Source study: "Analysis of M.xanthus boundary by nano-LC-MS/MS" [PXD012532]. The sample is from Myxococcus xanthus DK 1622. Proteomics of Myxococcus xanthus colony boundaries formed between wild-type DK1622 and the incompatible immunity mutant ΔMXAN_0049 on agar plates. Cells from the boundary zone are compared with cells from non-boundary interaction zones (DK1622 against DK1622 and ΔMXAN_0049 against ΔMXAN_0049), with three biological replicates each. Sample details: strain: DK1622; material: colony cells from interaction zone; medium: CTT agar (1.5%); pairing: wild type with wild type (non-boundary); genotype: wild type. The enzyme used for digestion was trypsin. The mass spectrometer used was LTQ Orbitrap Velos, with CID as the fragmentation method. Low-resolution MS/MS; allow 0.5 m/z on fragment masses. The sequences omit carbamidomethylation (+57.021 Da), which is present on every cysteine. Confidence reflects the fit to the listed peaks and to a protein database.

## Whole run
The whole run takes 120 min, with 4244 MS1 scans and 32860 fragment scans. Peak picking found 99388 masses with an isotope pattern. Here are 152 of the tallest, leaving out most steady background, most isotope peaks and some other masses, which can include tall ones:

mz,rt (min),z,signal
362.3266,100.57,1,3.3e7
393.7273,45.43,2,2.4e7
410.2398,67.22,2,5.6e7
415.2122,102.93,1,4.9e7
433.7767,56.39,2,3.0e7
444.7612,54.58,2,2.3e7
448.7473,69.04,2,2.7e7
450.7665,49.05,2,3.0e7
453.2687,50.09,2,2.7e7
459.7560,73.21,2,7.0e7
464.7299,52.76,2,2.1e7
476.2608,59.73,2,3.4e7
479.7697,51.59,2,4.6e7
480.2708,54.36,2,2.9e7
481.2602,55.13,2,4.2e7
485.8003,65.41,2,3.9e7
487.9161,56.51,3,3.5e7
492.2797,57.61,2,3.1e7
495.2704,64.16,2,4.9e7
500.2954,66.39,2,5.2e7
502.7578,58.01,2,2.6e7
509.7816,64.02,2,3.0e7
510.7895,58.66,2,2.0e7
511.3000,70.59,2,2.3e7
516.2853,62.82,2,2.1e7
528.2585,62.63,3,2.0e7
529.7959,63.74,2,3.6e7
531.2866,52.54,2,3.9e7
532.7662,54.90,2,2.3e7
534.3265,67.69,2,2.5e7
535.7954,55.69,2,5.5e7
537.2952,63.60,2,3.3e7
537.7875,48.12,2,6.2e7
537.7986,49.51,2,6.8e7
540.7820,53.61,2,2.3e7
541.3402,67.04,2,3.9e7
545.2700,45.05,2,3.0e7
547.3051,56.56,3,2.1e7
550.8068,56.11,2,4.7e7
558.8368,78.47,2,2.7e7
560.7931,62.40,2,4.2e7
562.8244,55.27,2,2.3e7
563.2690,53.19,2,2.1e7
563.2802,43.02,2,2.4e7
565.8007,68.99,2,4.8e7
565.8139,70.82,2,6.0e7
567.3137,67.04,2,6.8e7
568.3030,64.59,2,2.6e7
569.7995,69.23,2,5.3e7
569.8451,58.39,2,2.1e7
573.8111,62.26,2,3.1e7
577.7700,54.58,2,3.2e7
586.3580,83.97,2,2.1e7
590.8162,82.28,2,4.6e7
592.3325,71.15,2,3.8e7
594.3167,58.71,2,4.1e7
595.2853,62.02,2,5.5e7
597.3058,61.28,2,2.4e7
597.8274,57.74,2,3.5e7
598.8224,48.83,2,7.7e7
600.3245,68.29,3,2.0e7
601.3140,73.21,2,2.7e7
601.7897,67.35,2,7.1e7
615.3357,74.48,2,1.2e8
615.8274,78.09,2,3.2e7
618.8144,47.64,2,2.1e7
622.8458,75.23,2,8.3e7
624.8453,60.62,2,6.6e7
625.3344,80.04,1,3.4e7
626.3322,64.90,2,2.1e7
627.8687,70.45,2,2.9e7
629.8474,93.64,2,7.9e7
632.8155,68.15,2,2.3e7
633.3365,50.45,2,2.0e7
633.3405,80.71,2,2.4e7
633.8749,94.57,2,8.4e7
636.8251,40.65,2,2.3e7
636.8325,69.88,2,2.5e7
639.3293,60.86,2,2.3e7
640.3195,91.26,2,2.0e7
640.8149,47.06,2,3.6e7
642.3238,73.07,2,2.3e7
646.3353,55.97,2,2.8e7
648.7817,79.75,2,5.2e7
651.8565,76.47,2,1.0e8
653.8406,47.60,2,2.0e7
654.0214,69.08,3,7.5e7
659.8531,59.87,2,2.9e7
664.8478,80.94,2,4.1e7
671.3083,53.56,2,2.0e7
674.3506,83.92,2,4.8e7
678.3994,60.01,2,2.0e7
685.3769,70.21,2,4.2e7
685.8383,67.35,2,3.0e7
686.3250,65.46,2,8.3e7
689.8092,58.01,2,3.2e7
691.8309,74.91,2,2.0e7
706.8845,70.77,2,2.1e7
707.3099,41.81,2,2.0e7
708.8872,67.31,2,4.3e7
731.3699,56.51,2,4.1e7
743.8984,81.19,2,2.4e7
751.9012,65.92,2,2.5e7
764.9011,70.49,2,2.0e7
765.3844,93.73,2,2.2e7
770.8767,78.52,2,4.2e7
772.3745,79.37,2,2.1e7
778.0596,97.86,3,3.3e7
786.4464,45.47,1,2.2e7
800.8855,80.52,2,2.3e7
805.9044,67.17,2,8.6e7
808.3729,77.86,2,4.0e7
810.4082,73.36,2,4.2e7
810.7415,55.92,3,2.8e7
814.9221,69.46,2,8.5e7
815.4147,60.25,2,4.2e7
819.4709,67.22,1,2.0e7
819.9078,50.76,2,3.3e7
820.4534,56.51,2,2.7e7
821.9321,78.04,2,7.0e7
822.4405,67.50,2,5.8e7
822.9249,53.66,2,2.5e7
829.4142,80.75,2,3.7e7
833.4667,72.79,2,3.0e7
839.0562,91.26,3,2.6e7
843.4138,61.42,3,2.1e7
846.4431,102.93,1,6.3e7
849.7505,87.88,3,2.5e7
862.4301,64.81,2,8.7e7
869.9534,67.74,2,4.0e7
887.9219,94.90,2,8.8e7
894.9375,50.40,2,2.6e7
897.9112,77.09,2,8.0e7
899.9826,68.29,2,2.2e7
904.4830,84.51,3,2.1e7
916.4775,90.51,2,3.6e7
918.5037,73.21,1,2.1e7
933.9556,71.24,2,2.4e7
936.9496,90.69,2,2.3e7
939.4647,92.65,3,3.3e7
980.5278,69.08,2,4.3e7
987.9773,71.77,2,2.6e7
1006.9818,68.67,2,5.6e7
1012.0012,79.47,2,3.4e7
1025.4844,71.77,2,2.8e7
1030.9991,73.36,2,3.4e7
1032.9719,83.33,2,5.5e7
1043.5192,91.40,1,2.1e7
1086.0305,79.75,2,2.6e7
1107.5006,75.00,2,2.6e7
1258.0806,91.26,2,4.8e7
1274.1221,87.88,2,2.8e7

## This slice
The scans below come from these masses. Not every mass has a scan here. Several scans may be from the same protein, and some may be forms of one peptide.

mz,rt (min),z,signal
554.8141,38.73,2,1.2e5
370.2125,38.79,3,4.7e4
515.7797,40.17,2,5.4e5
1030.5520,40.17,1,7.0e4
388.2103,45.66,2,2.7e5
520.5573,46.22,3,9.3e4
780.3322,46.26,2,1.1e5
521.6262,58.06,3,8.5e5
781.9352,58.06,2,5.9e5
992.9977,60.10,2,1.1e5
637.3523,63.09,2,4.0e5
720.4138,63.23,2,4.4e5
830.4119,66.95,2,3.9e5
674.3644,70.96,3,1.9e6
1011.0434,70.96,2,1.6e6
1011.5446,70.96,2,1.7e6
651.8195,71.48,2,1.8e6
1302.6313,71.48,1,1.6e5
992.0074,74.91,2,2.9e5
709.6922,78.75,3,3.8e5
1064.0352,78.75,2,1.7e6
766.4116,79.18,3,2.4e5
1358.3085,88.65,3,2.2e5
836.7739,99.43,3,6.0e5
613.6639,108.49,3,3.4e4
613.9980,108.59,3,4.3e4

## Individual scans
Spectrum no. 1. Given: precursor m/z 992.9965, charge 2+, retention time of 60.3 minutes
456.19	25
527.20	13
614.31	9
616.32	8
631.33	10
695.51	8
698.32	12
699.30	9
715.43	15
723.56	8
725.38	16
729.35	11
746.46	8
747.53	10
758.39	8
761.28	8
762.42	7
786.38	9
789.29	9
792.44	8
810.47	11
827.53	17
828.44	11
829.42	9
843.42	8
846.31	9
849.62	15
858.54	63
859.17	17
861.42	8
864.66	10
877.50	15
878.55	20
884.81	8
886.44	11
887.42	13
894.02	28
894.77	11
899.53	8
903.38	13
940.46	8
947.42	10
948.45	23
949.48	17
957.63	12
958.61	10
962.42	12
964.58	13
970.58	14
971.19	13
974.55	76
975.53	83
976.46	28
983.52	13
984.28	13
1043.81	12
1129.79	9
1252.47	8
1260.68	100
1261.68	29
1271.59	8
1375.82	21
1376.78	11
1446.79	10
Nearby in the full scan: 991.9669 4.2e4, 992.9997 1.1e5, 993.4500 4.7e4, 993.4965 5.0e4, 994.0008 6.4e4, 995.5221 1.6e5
Assignments: 614.31 y5; 715.43 y6; 786.38 y7; 887.42 y8; 1260.68 y11; 1375.82 y12; 1446.79 y13; 858.54 y16^2+; 894.02 y17^2+; 725.38 b8; 698.32 y6-NH3; 1252.47 b13-H2O; 984.28 p-H2O^2+; 1261.68 y11 13C; 1376.78 y12 13C
Peptide candidates:
1) VVAPATADPYLTATCAAHR (prob. 0.99)

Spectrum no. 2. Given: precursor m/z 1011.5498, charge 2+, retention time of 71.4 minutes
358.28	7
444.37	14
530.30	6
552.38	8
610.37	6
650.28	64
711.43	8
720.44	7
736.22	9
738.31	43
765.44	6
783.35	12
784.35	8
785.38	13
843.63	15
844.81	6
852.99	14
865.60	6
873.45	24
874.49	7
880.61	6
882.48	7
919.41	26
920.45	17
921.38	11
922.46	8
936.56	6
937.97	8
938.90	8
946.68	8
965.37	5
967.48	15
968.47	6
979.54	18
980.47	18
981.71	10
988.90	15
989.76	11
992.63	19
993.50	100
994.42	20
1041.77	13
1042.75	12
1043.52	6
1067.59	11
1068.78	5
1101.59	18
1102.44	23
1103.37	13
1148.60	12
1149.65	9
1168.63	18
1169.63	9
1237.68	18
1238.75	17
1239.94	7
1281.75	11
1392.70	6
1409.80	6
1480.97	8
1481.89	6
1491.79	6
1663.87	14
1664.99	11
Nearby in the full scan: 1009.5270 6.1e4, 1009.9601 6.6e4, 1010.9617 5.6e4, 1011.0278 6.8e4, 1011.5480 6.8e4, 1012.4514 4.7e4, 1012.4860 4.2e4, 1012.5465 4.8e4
Assignments: 358.28 y3; 530.30 y5; 873.45 y8; 1067.59 y10; 1168.63 y11; 1281.75 y12; 1409.80 y13; 1480.97 y14; 1148.60 b11; 1491.79 b14; 1663.87 b16; 937.97 b18^2+; 852.99 y16-H2O^2+; 936.56 b9-H2O; 993.50 b10-H2O or y9-NH3; 874.49 y8 13C; 1068.78 y10 13C; 1149.65 b11 13C; 1169.63 y11 13C; 1481.89 y14 13C; 1664.99 b16 13C
Peptide candidates:
1) VAQELAQLTGHPFVTAPNK picked at isotope +1 (prob. 0.99)

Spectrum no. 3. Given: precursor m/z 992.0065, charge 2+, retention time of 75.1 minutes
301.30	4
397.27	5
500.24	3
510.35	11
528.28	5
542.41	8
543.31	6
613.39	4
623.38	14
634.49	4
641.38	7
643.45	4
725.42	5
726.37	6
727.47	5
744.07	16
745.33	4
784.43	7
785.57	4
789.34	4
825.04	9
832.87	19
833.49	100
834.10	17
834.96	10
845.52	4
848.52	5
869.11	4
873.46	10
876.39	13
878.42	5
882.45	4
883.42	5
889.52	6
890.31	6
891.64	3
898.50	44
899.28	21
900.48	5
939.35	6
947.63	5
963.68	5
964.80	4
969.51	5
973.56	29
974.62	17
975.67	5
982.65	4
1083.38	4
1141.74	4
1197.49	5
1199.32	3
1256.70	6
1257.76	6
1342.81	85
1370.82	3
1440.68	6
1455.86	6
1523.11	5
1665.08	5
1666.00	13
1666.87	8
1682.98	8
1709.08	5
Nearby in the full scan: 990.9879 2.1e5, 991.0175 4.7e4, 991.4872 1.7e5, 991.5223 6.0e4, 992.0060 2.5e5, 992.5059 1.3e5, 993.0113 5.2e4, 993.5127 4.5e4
Assignments: 301.30 y3; 873.46 y9; 1342.81 y13; 1455.86 y14; 641.38 b6; 1682.98 b16; 510.35 b5-H2O; 963.68 b9-H2O; 1665.08 b16-H2O; 1666.00 b16-NH3; 500.24 a5; 613.39 a6; 623.38 b6-H2O or y12^2+; 1666.87 b16-NH3 13C
Peptide candidates:
1) LAEITIPENEPGSSIMPGK (prob. 0.65)

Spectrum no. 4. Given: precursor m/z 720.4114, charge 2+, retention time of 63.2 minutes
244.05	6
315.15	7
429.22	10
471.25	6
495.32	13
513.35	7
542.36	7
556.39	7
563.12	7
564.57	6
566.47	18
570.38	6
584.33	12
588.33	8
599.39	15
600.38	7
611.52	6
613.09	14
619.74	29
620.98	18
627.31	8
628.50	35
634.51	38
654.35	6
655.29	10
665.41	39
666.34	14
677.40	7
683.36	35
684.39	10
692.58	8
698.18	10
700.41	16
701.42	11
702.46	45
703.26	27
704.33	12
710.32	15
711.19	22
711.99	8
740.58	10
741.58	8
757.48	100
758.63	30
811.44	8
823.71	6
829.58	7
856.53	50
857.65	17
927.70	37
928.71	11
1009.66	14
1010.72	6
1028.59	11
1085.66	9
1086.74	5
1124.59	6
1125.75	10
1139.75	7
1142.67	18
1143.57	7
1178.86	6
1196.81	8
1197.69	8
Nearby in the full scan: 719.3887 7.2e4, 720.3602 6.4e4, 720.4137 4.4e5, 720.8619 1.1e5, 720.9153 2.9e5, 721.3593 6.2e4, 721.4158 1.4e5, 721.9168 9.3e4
Assignments: 315.15 y3; 429.22 y4; 542.36 y5; 599.39 y6; 700.41 y7; 757.48 y8; 856.53 y9; 927.70 y10; 1028.59 y11; 1085.66 y12; 1142.67 y13; 628.50 y14^2+; 513.35 b6; 584.33 b7; 683.36 b8; 740.58 b9; 1125.75 b13; 1196.81 b14; 1124.59 y13-H2O; 495.32 b6-H2O; 566.47 b7-H2O; 665.41 b8-H2O; 556.39 a7; 600.38 y6 13C; 666.34 b8-H2O 13C; 684.39 b8 13C; 758.63 y8 13C; 857.65 y9 13C; 928.71 y10 13C; 1086.74 y12 13C; 1143.57 y13 13C
Peptide candidates:
1) LALGGTAVGTGLNAPK (prob. 0.99)

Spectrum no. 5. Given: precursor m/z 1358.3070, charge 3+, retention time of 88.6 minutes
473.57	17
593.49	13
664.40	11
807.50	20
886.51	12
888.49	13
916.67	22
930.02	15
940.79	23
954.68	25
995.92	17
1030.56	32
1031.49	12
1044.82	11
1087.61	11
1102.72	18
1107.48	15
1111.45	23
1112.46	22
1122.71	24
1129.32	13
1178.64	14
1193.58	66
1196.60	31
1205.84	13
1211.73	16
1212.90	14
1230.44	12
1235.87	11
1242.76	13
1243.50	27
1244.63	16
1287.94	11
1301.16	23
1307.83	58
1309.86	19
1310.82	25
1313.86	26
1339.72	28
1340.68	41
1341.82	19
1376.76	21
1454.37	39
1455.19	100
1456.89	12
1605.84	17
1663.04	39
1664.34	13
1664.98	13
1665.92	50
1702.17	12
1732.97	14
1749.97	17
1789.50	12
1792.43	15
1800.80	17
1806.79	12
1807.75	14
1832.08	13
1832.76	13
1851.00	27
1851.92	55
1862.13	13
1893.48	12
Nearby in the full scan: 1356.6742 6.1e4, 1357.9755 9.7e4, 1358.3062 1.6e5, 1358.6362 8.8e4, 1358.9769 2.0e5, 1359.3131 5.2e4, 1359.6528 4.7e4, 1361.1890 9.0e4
Assignments: 473.57 y4; 916.67 y8; 1030.56 y9; 1376.76 y12; 1605.84 y14; 1663.04 y15; 1749.97 y16; 1806.79 y17; 954.68 y18^2+; 1111.45 y20^2+; 1309.86 y24^2+; 1702.17 y31^2+; 1310.82 y36^3+; 1107.48 b11; 1178.64 b12; 1307.83 b13; 1664.98 b16; 1851.00 b18; 1205.84 b23^2+; 1800.80 b34^2+; 1732.97 y16-NH3; 1102.72 y20-H2O^2+; 1339.72 b26-H2O^2+; 1196.60 y33^3+ or b23-H2O^2+; 1031.49 y9 13C; 1807.75 y17 13C
Peptide candidates:
1) AADEVLAGQHDAEFPLSVWQTGSGTQTNMNTNEVLANR picked at isotope +1 (prob. 0.45)
2) AADEVLAGQHDAEFPLSVWQ(deam)TGSGTQTNMNTNEVLANR (prob. 0.30)

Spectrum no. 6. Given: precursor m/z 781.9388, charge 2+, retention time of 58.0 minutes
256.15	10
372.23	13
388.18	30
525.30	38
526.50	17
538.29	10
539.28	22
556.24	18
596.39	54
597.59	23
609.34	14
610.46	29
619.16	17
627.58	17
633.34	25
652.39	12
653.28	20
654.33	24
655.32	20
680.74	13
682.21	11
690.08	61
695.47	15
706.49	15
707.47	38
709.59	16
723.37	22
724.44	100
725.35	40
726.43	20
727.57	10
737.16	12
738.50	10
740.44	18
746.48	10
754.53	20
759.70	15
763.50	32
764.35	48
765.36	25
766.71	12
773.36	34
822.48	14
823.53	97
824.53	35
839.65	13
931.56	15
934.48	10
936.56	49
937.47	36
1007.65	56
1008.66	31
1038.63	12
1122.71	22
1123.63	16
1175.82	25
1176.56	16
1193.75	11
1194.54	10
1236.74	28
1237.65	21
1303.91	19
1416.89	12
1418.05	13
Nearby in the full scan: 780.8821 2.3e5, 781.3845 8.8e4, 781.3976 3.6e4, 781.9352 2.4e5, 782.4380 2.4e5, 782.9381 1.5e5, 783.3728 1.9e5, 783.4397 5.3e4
Assignments: 388.18 y4; 525.30 y5; 596.39 y6; 724.44 y7; 823.53 y8; 936.56 y9; 1007.65 y10; 1122.71 y11; 1236.74 y12; 619.16 y12^2+; 654.33 y13^2+; 690.08 y14^2+; 746.48 y15^2+; 256.15 b3; 556.24 b6; 740.44 b8; 839.65 b9; 1038.63 b11; 652.39 b14^2+; 1416.89 b15; 706.49 y7-H2O; 707.47 y7-NH3; 538.29 b6-H2O; 539.28 b6-NH3; 609.34 b7-H2O; 723.37 b8-NH3; 822.48 b9-NH3; 773.36 p-H2O^2+; 597.59 y6 13C; 725.35 y7 13C; 824.53 y8 13C; 937.47 y9 13C; 1008.66 y10 13C; 1123.63 y11 13C; 1237.65 y12 13C; 1418.05 b15 13C
Peptide candidates:
1) ALAANDALVQAHGALK (prob. 0.99)

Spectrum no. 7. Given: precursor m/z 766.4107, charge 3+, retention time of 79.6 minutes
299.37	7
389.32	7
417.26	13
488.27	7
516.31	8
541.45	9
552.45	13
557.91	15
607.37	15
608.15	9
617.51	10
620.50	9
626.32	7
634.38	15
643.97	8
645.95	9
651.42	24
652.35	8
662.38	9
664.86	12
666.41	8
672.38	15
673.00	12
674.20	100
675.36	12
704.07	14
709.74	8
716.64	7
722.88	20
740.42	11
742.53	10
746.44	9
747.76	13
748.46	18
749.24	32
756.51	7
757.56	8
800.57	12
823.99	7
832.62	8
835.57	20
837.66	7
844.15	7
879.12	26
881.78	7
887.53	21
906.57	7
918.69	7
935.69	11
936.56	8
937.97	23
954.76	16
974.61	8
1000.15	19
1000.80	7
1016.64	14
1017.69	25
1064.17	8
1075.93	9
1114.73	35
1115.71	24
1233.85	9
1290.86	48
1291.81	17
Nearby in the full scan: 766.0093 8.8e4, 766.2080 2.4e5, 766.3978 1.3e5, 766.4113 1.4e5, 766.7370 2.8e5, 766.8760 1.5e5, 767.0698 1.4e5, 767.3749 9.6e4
Assignments: 634.38 y5; 643.97 y11^2+; 672.38 y12^2+; 722.88 y13^2+; 879.12 y16^2+; 935.69 y17^2+; 1000.15 y18^2+; 1064.17 y19^2+; 299.37 b3; 541.45 b5; 740.42 b7; 746.44 b14^2+; 832.62 b16^2+; 937.97 b18^2+; 1075.93 b20^2+; 887.53 y8-H2O
Peptide candidates:
1) VAQELAQLTGHPFVTAPNKFE (prob. 0.90)

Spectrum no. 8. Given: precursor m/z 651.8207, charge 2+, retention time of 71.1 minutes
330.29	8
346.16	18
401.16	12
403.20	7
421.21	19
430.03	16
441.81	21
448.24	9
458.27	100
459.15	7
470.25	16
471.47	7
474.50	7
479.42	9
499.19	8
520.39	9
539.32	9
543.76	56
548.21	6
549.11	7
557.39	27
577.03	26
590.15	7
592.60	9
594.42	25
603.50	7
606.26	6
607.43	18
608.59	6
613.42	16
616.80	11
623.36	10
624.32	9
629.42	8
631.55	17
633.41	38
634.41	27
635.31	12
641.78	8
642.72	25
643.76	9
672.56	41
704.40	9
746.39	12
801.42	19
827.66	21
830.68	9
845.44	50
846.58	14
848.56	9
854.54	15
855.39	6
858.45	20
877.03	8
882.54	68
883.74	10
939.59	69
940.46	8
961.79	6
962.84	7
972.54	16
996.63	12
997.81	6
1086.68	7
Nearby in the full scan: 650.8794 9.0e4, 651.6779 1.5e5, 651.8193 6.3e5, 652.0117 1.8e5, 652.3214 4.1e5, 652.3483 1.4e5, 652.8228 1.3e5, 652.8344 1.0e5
Assignments: 458.27 y4; 557.39 y5; 672.56 y6; 882.54 y8; 441.81 y8^2+; 939.59 y9; 1086.68 y10; 543.76 y10^2+; 594.42 y11^2+; 421.21 b4; 746.39 b7; 845.44 b8; 539.32 y5-H2O; 346.16 b3-H2O; 403.20 b4-H2O; 613.42 b6-H2O; 459.15 y4 13C; 846.58 b8 13C; 940.46 y9 13C
Peptide candidates:
1) DTFGPIDVPADR (prob. 0.99)

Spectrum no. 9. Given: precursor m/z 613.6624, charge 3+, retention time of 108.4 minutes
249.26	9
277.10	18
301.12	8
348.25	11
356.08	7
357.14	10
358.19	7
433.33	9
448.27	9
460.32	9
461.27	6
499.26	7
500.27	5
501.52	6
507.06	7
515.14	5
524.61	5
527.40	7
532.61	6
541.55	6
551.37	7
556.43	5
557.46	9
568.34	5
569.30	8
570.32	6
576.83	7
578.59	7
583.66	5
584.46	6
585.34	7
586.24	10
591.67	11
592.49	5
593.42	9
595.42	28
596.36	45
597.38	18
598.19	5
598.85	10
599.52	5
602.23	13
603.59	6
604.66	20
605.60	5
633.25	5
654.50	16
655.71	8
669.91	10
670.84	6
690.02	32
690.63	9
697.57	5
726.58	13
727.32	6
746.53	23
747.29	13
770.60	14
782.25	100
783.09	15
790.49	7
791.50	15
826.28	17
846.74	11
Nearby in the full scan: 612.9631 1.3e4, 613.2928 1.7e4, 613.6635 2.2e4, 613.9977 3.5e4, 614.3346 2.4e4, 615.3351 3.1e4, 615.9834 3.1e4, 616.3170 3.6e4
Against scan 6, the neutral mass is about 276.10 Da heavier. The peaks in common include that scan's y6, y13^2+ and y14^2+. Shifted by that mass, divided by the ion's charge: that scan's b14^2+ to 790.49 (b16^2+ here).
Assignments: 596.36 y6; 654.50 y13^2+; 690.02 y14^2+; 782.25 y16^2+; 846.74 y17^2+; 277.10 b2; 348.25 b3; 726.58 b14^2+; 790.49 b16^2+; 585.34 b6-H2O; 249.26 a2; 597.38 y6 13C
Peptide candidates:
1) FEALAANDALVQAHGALK (prob. 0.95)

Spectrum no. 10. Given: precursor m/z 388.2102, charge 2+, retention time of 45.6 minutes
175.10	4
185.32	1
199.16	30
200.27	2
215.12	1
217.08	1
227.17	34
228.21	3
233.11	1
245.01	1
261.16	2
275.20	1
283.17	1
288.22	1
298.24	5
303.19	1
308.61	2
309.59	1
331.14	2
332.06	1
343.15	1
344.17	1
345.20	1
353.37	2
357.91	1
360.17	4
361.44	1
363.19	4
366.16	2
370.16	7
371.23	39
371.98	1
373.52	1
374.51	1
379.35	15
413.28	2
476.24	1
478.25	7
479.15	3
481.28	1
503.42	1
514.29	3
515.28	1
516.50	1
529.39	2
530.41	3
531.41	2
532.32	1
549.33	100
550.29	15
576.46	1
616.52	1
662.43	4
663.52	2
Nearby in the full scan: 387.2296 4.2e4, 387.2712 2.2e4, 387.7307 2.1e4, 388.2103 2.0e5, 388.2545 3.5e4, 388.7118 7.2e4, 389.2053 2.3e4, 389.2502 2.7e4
Assignments: 175.10 y1; 363.19 y3; 478.25 y4; 549.33 y5; 662.43 y6; 227.17 b2; 298.24 b3; 199.16 a2; 379.35 p-H2O^2+; 479.15 y4 13C; 550.29 y5 13C; 663.52 y6 13C
Peptide candidates:
1) LLADGMR (prob. 0.99)

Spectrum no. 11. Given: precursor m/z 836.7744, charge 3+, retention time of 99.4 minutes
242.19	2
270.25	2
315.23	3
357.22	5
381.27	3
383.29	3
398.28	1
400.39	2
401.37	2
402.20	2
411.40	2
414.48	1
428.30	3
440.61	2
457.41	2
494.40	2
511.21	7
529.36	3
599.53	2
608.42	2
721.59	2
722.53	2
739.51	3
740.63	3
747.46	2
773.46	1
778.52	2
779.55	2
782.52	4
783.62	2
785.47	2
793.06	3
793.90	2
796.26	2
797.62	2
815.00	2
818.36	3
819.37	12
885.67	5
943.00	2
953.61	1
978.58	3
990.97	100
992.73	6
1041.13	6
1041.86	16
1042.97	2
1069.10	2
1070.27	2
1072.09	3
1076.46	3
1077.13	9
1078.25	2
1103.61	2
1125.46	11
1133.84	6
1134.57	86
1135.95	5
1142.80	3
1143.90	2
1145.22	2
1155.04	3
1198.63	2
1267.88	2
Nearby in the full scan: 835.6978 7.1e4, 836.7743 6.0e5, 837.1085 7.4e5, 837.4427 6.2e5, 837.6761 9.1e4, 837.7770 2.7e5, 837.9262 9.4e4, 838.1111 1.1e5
Assignments: 782.52 y7; 1142.80 y11; 778.52 y15^2+; 885.67 y17^2+; 990.97 y19^2+; 1041.13 y20^2+; 1134.57 y22^2+; 242.19 b2; 357.22 b3; 428.30 b4; 529.36 b5; 739.51 b7; 783.62 y7 13C; 1143.90 y11 13C
Peptide candidates:
1) LQDATPLTLGQEVGGFVAQLDHAK (prob. 0.90)

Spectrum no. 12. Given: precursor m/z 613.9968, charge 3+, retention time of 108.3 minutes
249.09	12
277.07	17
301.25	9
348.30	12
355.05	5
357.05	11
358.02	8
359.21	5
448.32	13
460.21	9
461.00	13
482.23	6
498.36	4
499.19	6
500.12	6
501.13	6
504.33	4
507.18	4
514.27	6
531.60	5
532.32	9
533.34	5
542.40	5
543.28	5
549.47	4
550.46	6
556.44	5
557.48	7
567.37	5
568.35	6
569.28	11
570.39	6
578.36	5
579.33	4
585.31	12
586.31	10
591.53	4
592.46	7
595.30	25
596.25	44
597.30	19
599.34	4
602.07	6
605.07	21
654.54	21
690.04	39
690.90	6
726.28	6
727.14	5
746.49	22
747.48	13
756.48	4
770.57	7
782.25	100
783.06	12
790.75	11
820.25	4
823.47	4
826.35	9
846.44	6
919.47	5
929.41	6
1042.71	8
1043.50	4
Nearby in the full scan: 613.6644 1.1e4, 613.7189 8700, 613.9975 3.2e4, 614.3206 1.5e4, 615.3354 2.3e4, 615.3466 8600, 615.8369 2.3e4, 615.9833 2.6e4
Assignments: 596.25 y6; 823.47 y8; 654.54 y13^2+; 690.04 y14^2+; 782.25 y16^2+; 846.44 y17^2+; 277.07 b2; 348.30 b3; 461.00 b4; 532.32 b5; 726.28 b14^2+; 790.75 b16^2+; 514.27 b5-H2O; 585.31 b6-H2O; 249.09 a2; 597.30 y6 13C
Peptide candidates:
1) FEALAANDALVQAHGALK picked at isotope +1 (prob. 0.99)

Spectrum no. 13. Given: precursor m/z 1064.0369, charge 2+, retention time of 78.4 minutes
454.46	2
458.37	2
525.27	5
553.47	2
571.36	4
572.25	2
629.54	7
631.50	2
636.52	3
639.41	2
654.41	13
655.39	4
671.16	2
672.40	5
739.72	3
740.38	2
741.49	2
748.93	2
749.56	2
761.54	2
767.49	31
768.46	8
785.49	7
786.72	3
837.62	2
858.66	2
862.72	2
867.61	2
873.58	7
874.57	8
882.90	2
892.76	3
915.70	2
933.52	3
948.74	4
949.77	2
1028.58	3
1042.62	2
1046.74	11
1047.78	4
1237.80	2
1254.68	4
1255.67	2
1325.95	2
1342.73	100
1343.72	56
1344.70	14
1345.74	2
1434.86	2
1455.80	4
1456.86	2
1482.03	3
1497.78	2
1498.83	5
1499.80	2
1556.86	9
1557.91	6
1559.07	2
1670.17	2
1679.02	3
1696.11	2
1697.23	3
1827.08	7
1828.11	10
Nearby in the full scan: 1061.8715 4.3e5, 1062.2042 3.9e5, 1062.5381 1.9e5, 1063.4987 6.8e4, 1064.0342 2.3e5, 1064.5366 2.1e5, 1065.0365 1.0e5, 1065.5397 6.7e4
Assignments: 873.58 y9; 1342.73 y13; 1455.80 y14; 1556.86 y15; 458.37 b5; 571.36 b6; 672.40 b7; 785.49 b8; 1254.68 b12; 1827.08 b18; 553.47 b6-H2O; 654.41 b7-H2O; 767.49 b8-H2O; 1679.02 b17-NH3; 572.25 b6 13C; 768.46 b8-H2O 13C; 1255.67 b12 13C; 1343.72 y13 13C; 1456.86 y14 13C; 1557.91 y15 13C
Peptide candidates:
1) SGLAEITIPENEPGSSIMPGK (prob. 0.90)

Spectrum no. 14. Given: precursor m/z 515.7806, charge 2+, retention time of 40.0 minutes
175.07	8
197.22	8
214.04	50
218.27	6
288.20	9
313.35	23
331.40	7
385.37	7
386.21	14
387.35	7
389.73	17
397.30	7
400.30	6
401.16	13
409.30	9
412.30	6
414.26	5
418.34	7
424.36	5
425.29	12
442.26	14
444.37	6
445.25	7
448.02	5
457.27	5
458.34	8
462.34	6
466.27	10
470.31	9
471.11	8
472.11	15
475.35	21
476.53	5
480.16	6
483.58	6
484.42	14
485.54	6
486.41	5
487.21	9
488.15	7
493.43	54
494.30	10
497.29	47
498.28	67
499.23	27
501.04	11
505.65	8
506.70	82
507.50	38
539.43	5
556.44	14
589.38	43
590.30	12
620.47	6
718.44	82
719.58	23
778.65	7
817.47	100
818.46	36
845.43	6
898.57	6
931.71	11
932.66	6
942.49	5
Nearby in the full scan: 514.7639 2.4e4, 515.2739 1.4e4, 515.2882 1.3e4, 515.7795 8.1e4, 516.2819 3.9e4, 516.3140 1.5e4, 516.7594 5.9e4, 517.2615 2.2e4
Assignments: 218.27 y2; 331.40 y3; 418.34 y4; 475.35 y5; 589.38 y6; 718.44 y7; 817.47 y8; 409.30 y8^2+; 466.27 y9^2+; 214.04 b2; 442.26 b4; 556.44 b5; 458.34 y5-NH3; 197.22 b2-NH3; 424.36 b4-H2O; 425.29 b4-NH3; 539.43 b5-NH3; 414.26 a4; 313.35 b3 or y3-H2O; 506.70 p-H2O^2+; 476.53 y5 13C; 590.30 y6 13C; 719.58 y7 13C; 818.46 y8 13C
Peptide candidates:
1) VNVENGSLAK (prob. 0.99)

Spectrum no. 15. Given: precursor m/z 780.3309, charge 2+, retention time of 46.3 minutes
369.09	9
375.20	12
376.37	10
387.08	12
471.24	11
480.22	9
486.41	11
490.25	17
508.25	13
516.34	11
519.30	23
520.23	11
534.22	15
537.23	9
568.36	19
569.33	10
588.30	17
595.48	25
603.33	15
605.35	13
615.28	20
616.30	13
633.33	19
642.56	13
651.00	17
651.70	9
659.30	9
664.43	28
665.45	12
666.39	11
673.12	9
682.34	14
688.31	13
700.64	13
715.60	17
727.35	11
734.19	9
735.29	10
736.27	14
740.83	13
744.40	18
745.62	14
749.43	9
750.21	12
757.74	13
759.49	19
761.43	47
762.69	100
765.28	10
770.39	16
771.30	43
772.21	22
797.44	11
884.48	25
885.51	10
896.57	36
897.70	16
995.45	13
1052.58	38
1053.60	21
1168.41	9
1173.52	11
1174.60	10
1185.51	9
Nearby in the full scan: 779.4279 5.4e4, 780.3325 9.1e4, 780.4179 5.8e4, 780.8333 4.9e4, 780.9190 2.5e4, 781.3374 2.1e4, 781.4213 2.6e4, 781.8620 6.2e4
Assignments: 375.20 y3; 490.25 y4; 603.33 y5; 797.44 y7; 884.48 y8; 1173.52 y10; 387.08 b3; 1185.51 b10; 369.09 b3-H2O; 771.30 p-H2O^2+; 885.51 y8 13C
Peptide candidates:
1) CPECESGHLDLSR (prob. 0.99)

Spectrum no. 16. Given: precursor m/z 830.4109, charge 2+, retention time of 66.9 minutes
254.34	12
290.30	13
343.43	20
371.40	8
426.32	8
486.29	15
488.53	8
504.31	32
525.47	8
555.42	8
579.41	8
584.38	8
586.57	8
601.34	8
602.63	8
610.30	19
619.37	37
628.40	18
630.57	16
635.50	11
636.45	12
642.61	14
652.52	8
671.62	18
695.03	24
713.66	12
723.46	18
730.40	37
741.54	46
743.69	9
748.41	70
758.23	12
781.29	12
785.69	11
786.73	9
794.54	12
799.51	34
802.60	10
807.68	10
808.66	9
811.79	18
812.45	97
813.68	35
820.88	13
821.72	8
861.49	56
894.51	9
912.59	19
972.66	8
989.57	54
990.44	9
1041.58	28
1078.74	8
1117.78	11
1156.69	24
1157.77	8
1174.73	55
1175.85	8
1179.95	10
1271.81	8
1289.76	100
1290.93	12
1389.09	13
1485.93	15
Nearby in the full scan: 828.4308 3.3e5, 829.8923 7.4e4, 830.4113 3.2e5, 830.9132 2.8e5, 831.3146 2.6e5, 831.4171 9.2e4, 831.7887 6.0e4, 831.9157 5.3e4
Assignments: 290.30 y2; 504.31 y4; 619.37 y5; 748.41 y6; 861.49 y7; 989.57 y8; 1117.78 y9; 1174.73 y10; 1289.76 y11; 695.03 y12^2+; 371.40 b4; 486.29 b5; 799.51 b8; 912.59 b9; 1041.58 b10; 1485.93 b14; 601.34 y5-H2O; 254.34 b3-H2O; 525.47 b6-H2O; 894.51 b9-H2O; 730.40 y13^2+ or y6-H2O; 1156.69 b11 or y10-H2O; 990.44 y8 13C; 1175.85 y10 13C; 1290.93 y11 13C
Peptide candidates:
1) VTAVDGQQLEDTLDR (prob. 0.99)

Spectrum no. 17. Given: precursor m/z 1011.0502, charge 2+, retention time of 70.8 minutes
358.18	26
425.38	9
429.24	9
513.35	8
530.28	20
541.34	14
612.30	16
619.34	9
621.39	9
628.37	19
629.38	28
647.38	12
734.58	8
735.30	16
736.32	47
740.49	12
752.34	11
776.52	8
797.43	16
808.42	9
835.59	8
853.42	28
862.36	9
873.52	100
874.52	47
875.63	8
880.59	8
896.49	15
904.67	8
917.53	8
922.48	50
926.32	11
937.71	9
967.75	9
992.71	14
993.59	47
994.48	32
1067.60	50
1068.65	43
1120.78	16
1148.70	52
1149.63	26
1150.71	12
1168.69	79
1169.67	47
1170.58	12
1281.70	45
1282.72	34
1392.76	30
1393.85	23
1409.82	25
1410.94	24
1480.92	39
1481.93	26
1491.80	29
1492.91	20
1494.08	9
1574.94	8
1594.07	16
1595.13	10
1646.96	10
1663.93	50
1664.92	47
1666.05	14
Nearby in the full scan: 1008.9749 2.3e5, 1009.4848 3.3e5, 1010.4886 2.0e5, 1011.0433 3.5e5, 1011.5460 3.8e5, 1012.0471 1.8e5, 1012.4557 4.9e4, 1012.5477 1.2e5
Compared with scan 7, the neutral mass is about 276.12 Da lighter. Recurring here: scan 7's b5 and b7. Moved by the same mass, divided by the ion's charge: scan 7's y5 to 358.18 (y3 here), y19^2+ to 926.32 (y17^2+ here).
Assignments: 358.18 y3; 429.24 y4; 530.28 y5; 629.38 y6; 776.52 y7; 873.52 y8; 1067.60 y10; 1168.69 y11; 1281.70 y12; 1409.82 y13; 1480.92 y14; 926.32 y17^2+; 541.34 b5; 612.30 b6; 740.49 b7; 853.42 b8; 1148.70 b11; 1392.76 b13; 1491.80 b14; 1663.93 b16; 835.59 b8-H2O; 1574.94 b15-H2O; 1646.96 b16-NH3; 513.35 a5 or y5-NH3; 993.59 b10-H2O or y9-NH3; 874.52 y8 13C; 1149.63 b11 13C; 1169.67 y11 13C; 1282.72 y12 13C; 1393.85 b13 13C; 1410.94 y13 13C; 1481.93 y14 13C; 1492.91 b14 13C; 1664.92 b16 13C
Peptide candidates:
1) VAQELAQLTGHPFVTAPNK (prob. 0.99)

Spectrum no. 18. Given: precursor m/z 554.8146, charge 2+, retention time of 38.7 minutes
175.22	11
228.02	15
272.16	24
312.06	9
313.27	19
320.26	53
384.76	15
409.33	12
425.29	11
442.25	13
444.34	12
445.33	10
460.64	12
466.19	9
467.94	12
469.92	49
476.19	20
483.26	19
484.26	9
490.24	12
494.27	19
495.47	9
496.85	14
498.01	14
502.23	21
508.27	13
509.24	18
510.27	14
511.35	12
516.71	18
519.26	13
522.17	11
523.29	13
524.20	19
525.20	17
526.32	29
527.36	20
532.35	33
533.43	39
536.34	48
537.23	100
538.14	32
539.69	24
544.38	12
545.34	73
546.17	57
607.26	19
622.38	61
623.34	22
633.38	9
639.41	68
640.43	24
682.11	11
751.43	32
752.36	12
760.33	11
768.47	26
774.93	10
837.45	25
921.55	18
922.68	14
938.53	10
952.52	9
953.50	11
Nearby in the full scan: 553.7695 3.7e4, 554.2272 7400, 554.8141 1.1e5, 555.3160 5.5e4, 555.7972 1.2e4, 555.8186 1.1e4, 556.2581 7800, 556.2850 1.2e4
Assignments: 175.22 y1; 272.16 y2; 639.41 y5; 320.26 y5^2+; 768.47 y6; 384.76 y6^2+; 938.53 y8; 469.92 y8^2+; 519.26 y9^2+; 228.02 b3; 837.45 b8; 622.38 y5-NH3; 313.27 a4; 545.34 p-H2O^2+; 623.34 y5-NH3 13C; 640.43 y5 13C
Peptide candidates:
1) AVGIEPNRPR (prob. 0.99)

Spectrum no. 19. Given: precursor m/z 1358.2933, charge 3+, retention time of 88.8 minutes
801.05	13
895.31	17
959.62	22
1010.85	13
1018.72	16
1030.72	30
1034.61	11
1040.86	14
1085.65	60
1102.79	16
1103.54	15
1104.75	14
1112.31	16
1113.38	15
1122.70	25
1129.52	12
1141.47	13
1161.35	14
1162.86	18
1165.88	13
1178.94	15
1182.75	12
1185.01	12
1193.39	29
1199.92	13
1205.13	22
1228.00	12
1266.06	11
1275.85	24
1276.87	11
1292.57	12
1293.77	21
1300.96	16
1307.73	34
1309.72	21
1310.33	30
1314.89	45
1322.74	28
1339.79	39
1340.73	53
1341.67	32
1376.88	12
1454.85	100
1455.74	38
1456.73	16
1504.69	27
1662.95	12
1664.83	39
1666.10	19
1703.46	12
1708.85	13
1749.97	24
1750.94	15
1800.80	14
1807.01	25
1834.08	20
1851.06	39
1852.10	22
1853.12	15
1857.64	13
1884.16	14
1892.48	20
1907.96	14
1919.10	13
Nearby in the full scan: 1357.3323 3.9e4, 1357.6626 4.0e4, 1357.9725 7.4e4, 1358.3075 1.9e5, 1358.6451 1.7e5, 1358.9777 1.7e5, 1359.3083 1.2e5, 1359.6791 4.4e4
Assignments: 1030.72 y9; 1275.85 y11; 1376.88 y12; 1662.95 y15; 1749.97 y16; 1807.01 y17; 1907.96 y18; 1112.31 y20^2+; 1205.13 y22^2+; 1310.33 y24^2+; 1307.73 b13; 1454.85 b14; 1851.06 b18; 1162.86 b22^2+; 1857.64 b35^2+; 1884.16 b36-H2O^2+; 1664.83 b16 or y30-H2O^2+; 1276.87 y11 13C; 1455.74 b14 13C; 1750.94 y16 13C; 1852.10 b18 13C
Peptide candidates:
1) AADEVLAGQHDAEFPLSVWQ(deam)TGSGTQTNMNTNEVLANR (prob. 0.65)
2) AADEVLAGQHDAEFPLSVWQTGSGTQTNMNTNEVLANR picked at isotope +1 (prob. 0.15)
3) AADEVLAGQ(deam)HDAEFPLSVWQTGSGTQTNMNTNEVLANR (prob. 0.05)

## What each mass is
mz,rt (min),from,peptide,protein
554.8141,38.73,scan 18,AVGIEPNRPR,fumC
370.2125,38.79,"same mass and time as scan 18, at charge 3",AVGIEPNRPR,fumC
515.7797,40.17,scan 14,VNVENGSLAK,fumC
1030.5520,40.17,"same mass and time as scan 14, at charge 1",VNVENGSLAK,fumC
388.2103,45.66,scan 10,LLADGMR,fumC
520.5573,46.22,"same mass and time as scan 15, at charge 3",CPECESGHLDLSR,Lipoprotein (Q1D6G0)
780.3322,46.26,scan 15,CPECESGHLDLSR,Lipoprotein (Q1D6G0)
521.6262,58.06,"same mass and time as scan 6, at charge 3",ALAANDALVQAHGALK,fumC
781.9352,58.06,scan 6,ALAANDALVQAHGALK,fumC
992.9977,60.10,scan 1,VVAPATADPYLTATCAAHR,Conserved domain protein (Q1CWT1)
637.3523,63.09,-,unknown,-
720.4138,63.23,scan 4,LALGGTAVGTGLNAPK,fumC
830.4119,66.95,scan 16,VTAVDGQQLEDTLDR,Lipoprotein (Q1D6G0)
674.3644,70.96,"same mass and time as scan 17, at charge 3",VAQELAQLTGHPFVTAPNK,fumC
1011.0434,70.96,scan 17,VAQELAQLTGHPFVTAPNK,fumC
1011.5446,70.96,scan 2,VAQELAQLTGHPFVTAPNK picked at isotope +1,fumC
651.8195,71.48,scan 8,DTFGPIDVPADR,fumC
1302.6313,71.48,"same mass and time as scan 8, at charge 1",DTFGPIDVPADR,fumC
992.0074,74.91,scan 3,LAEITIPENEPGSSIMPGK (uncertain),"fumC, if the peptide is right"
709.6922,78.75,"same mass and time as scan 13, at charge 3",SGLAEITIPENEPGSSIMPGK,fumC
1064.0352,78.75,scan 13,SGLAEITIPENEPGSSIMPGK,fumC
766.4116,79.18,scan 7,VAQELAQLTGHPFVTAPNKFE,fumC
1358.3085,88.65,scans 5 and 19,AADEVLAGQHDAEFPLSVWQ(deam)TGSGTQTNMNTNEVLANR (modification uncertain),fumC
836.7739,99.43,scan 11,LQDATPLTLGQEVGGFVAQLDHAK,fumC
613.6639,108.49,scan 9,FEALAANDALVQAHGALK,fumC
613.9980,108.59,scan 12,FEALAANDALVQAHGALK picked at isotope +1,fumC

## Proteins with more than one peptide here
- Scans 2, 4, 6, 7, 8, 9, 10, 11, 12, 13, 14, 17, 18 and 19: 12 peptides of Fumarate hydratase class II (fumC, P95331). These scans cover residues 11-22, 60-69, 78-115, 191-214, 227-242, 248-284, 306-326, 377-383 and 390-399 of its 466 residues. Scans 3 and 5 may belong here too.
- Scans 15 and 16: 2 peptides of Lipoprotein (MXAN_3573, Q1D6G0). These scans cover residues 102-114 and 205-219 of its 233 residues.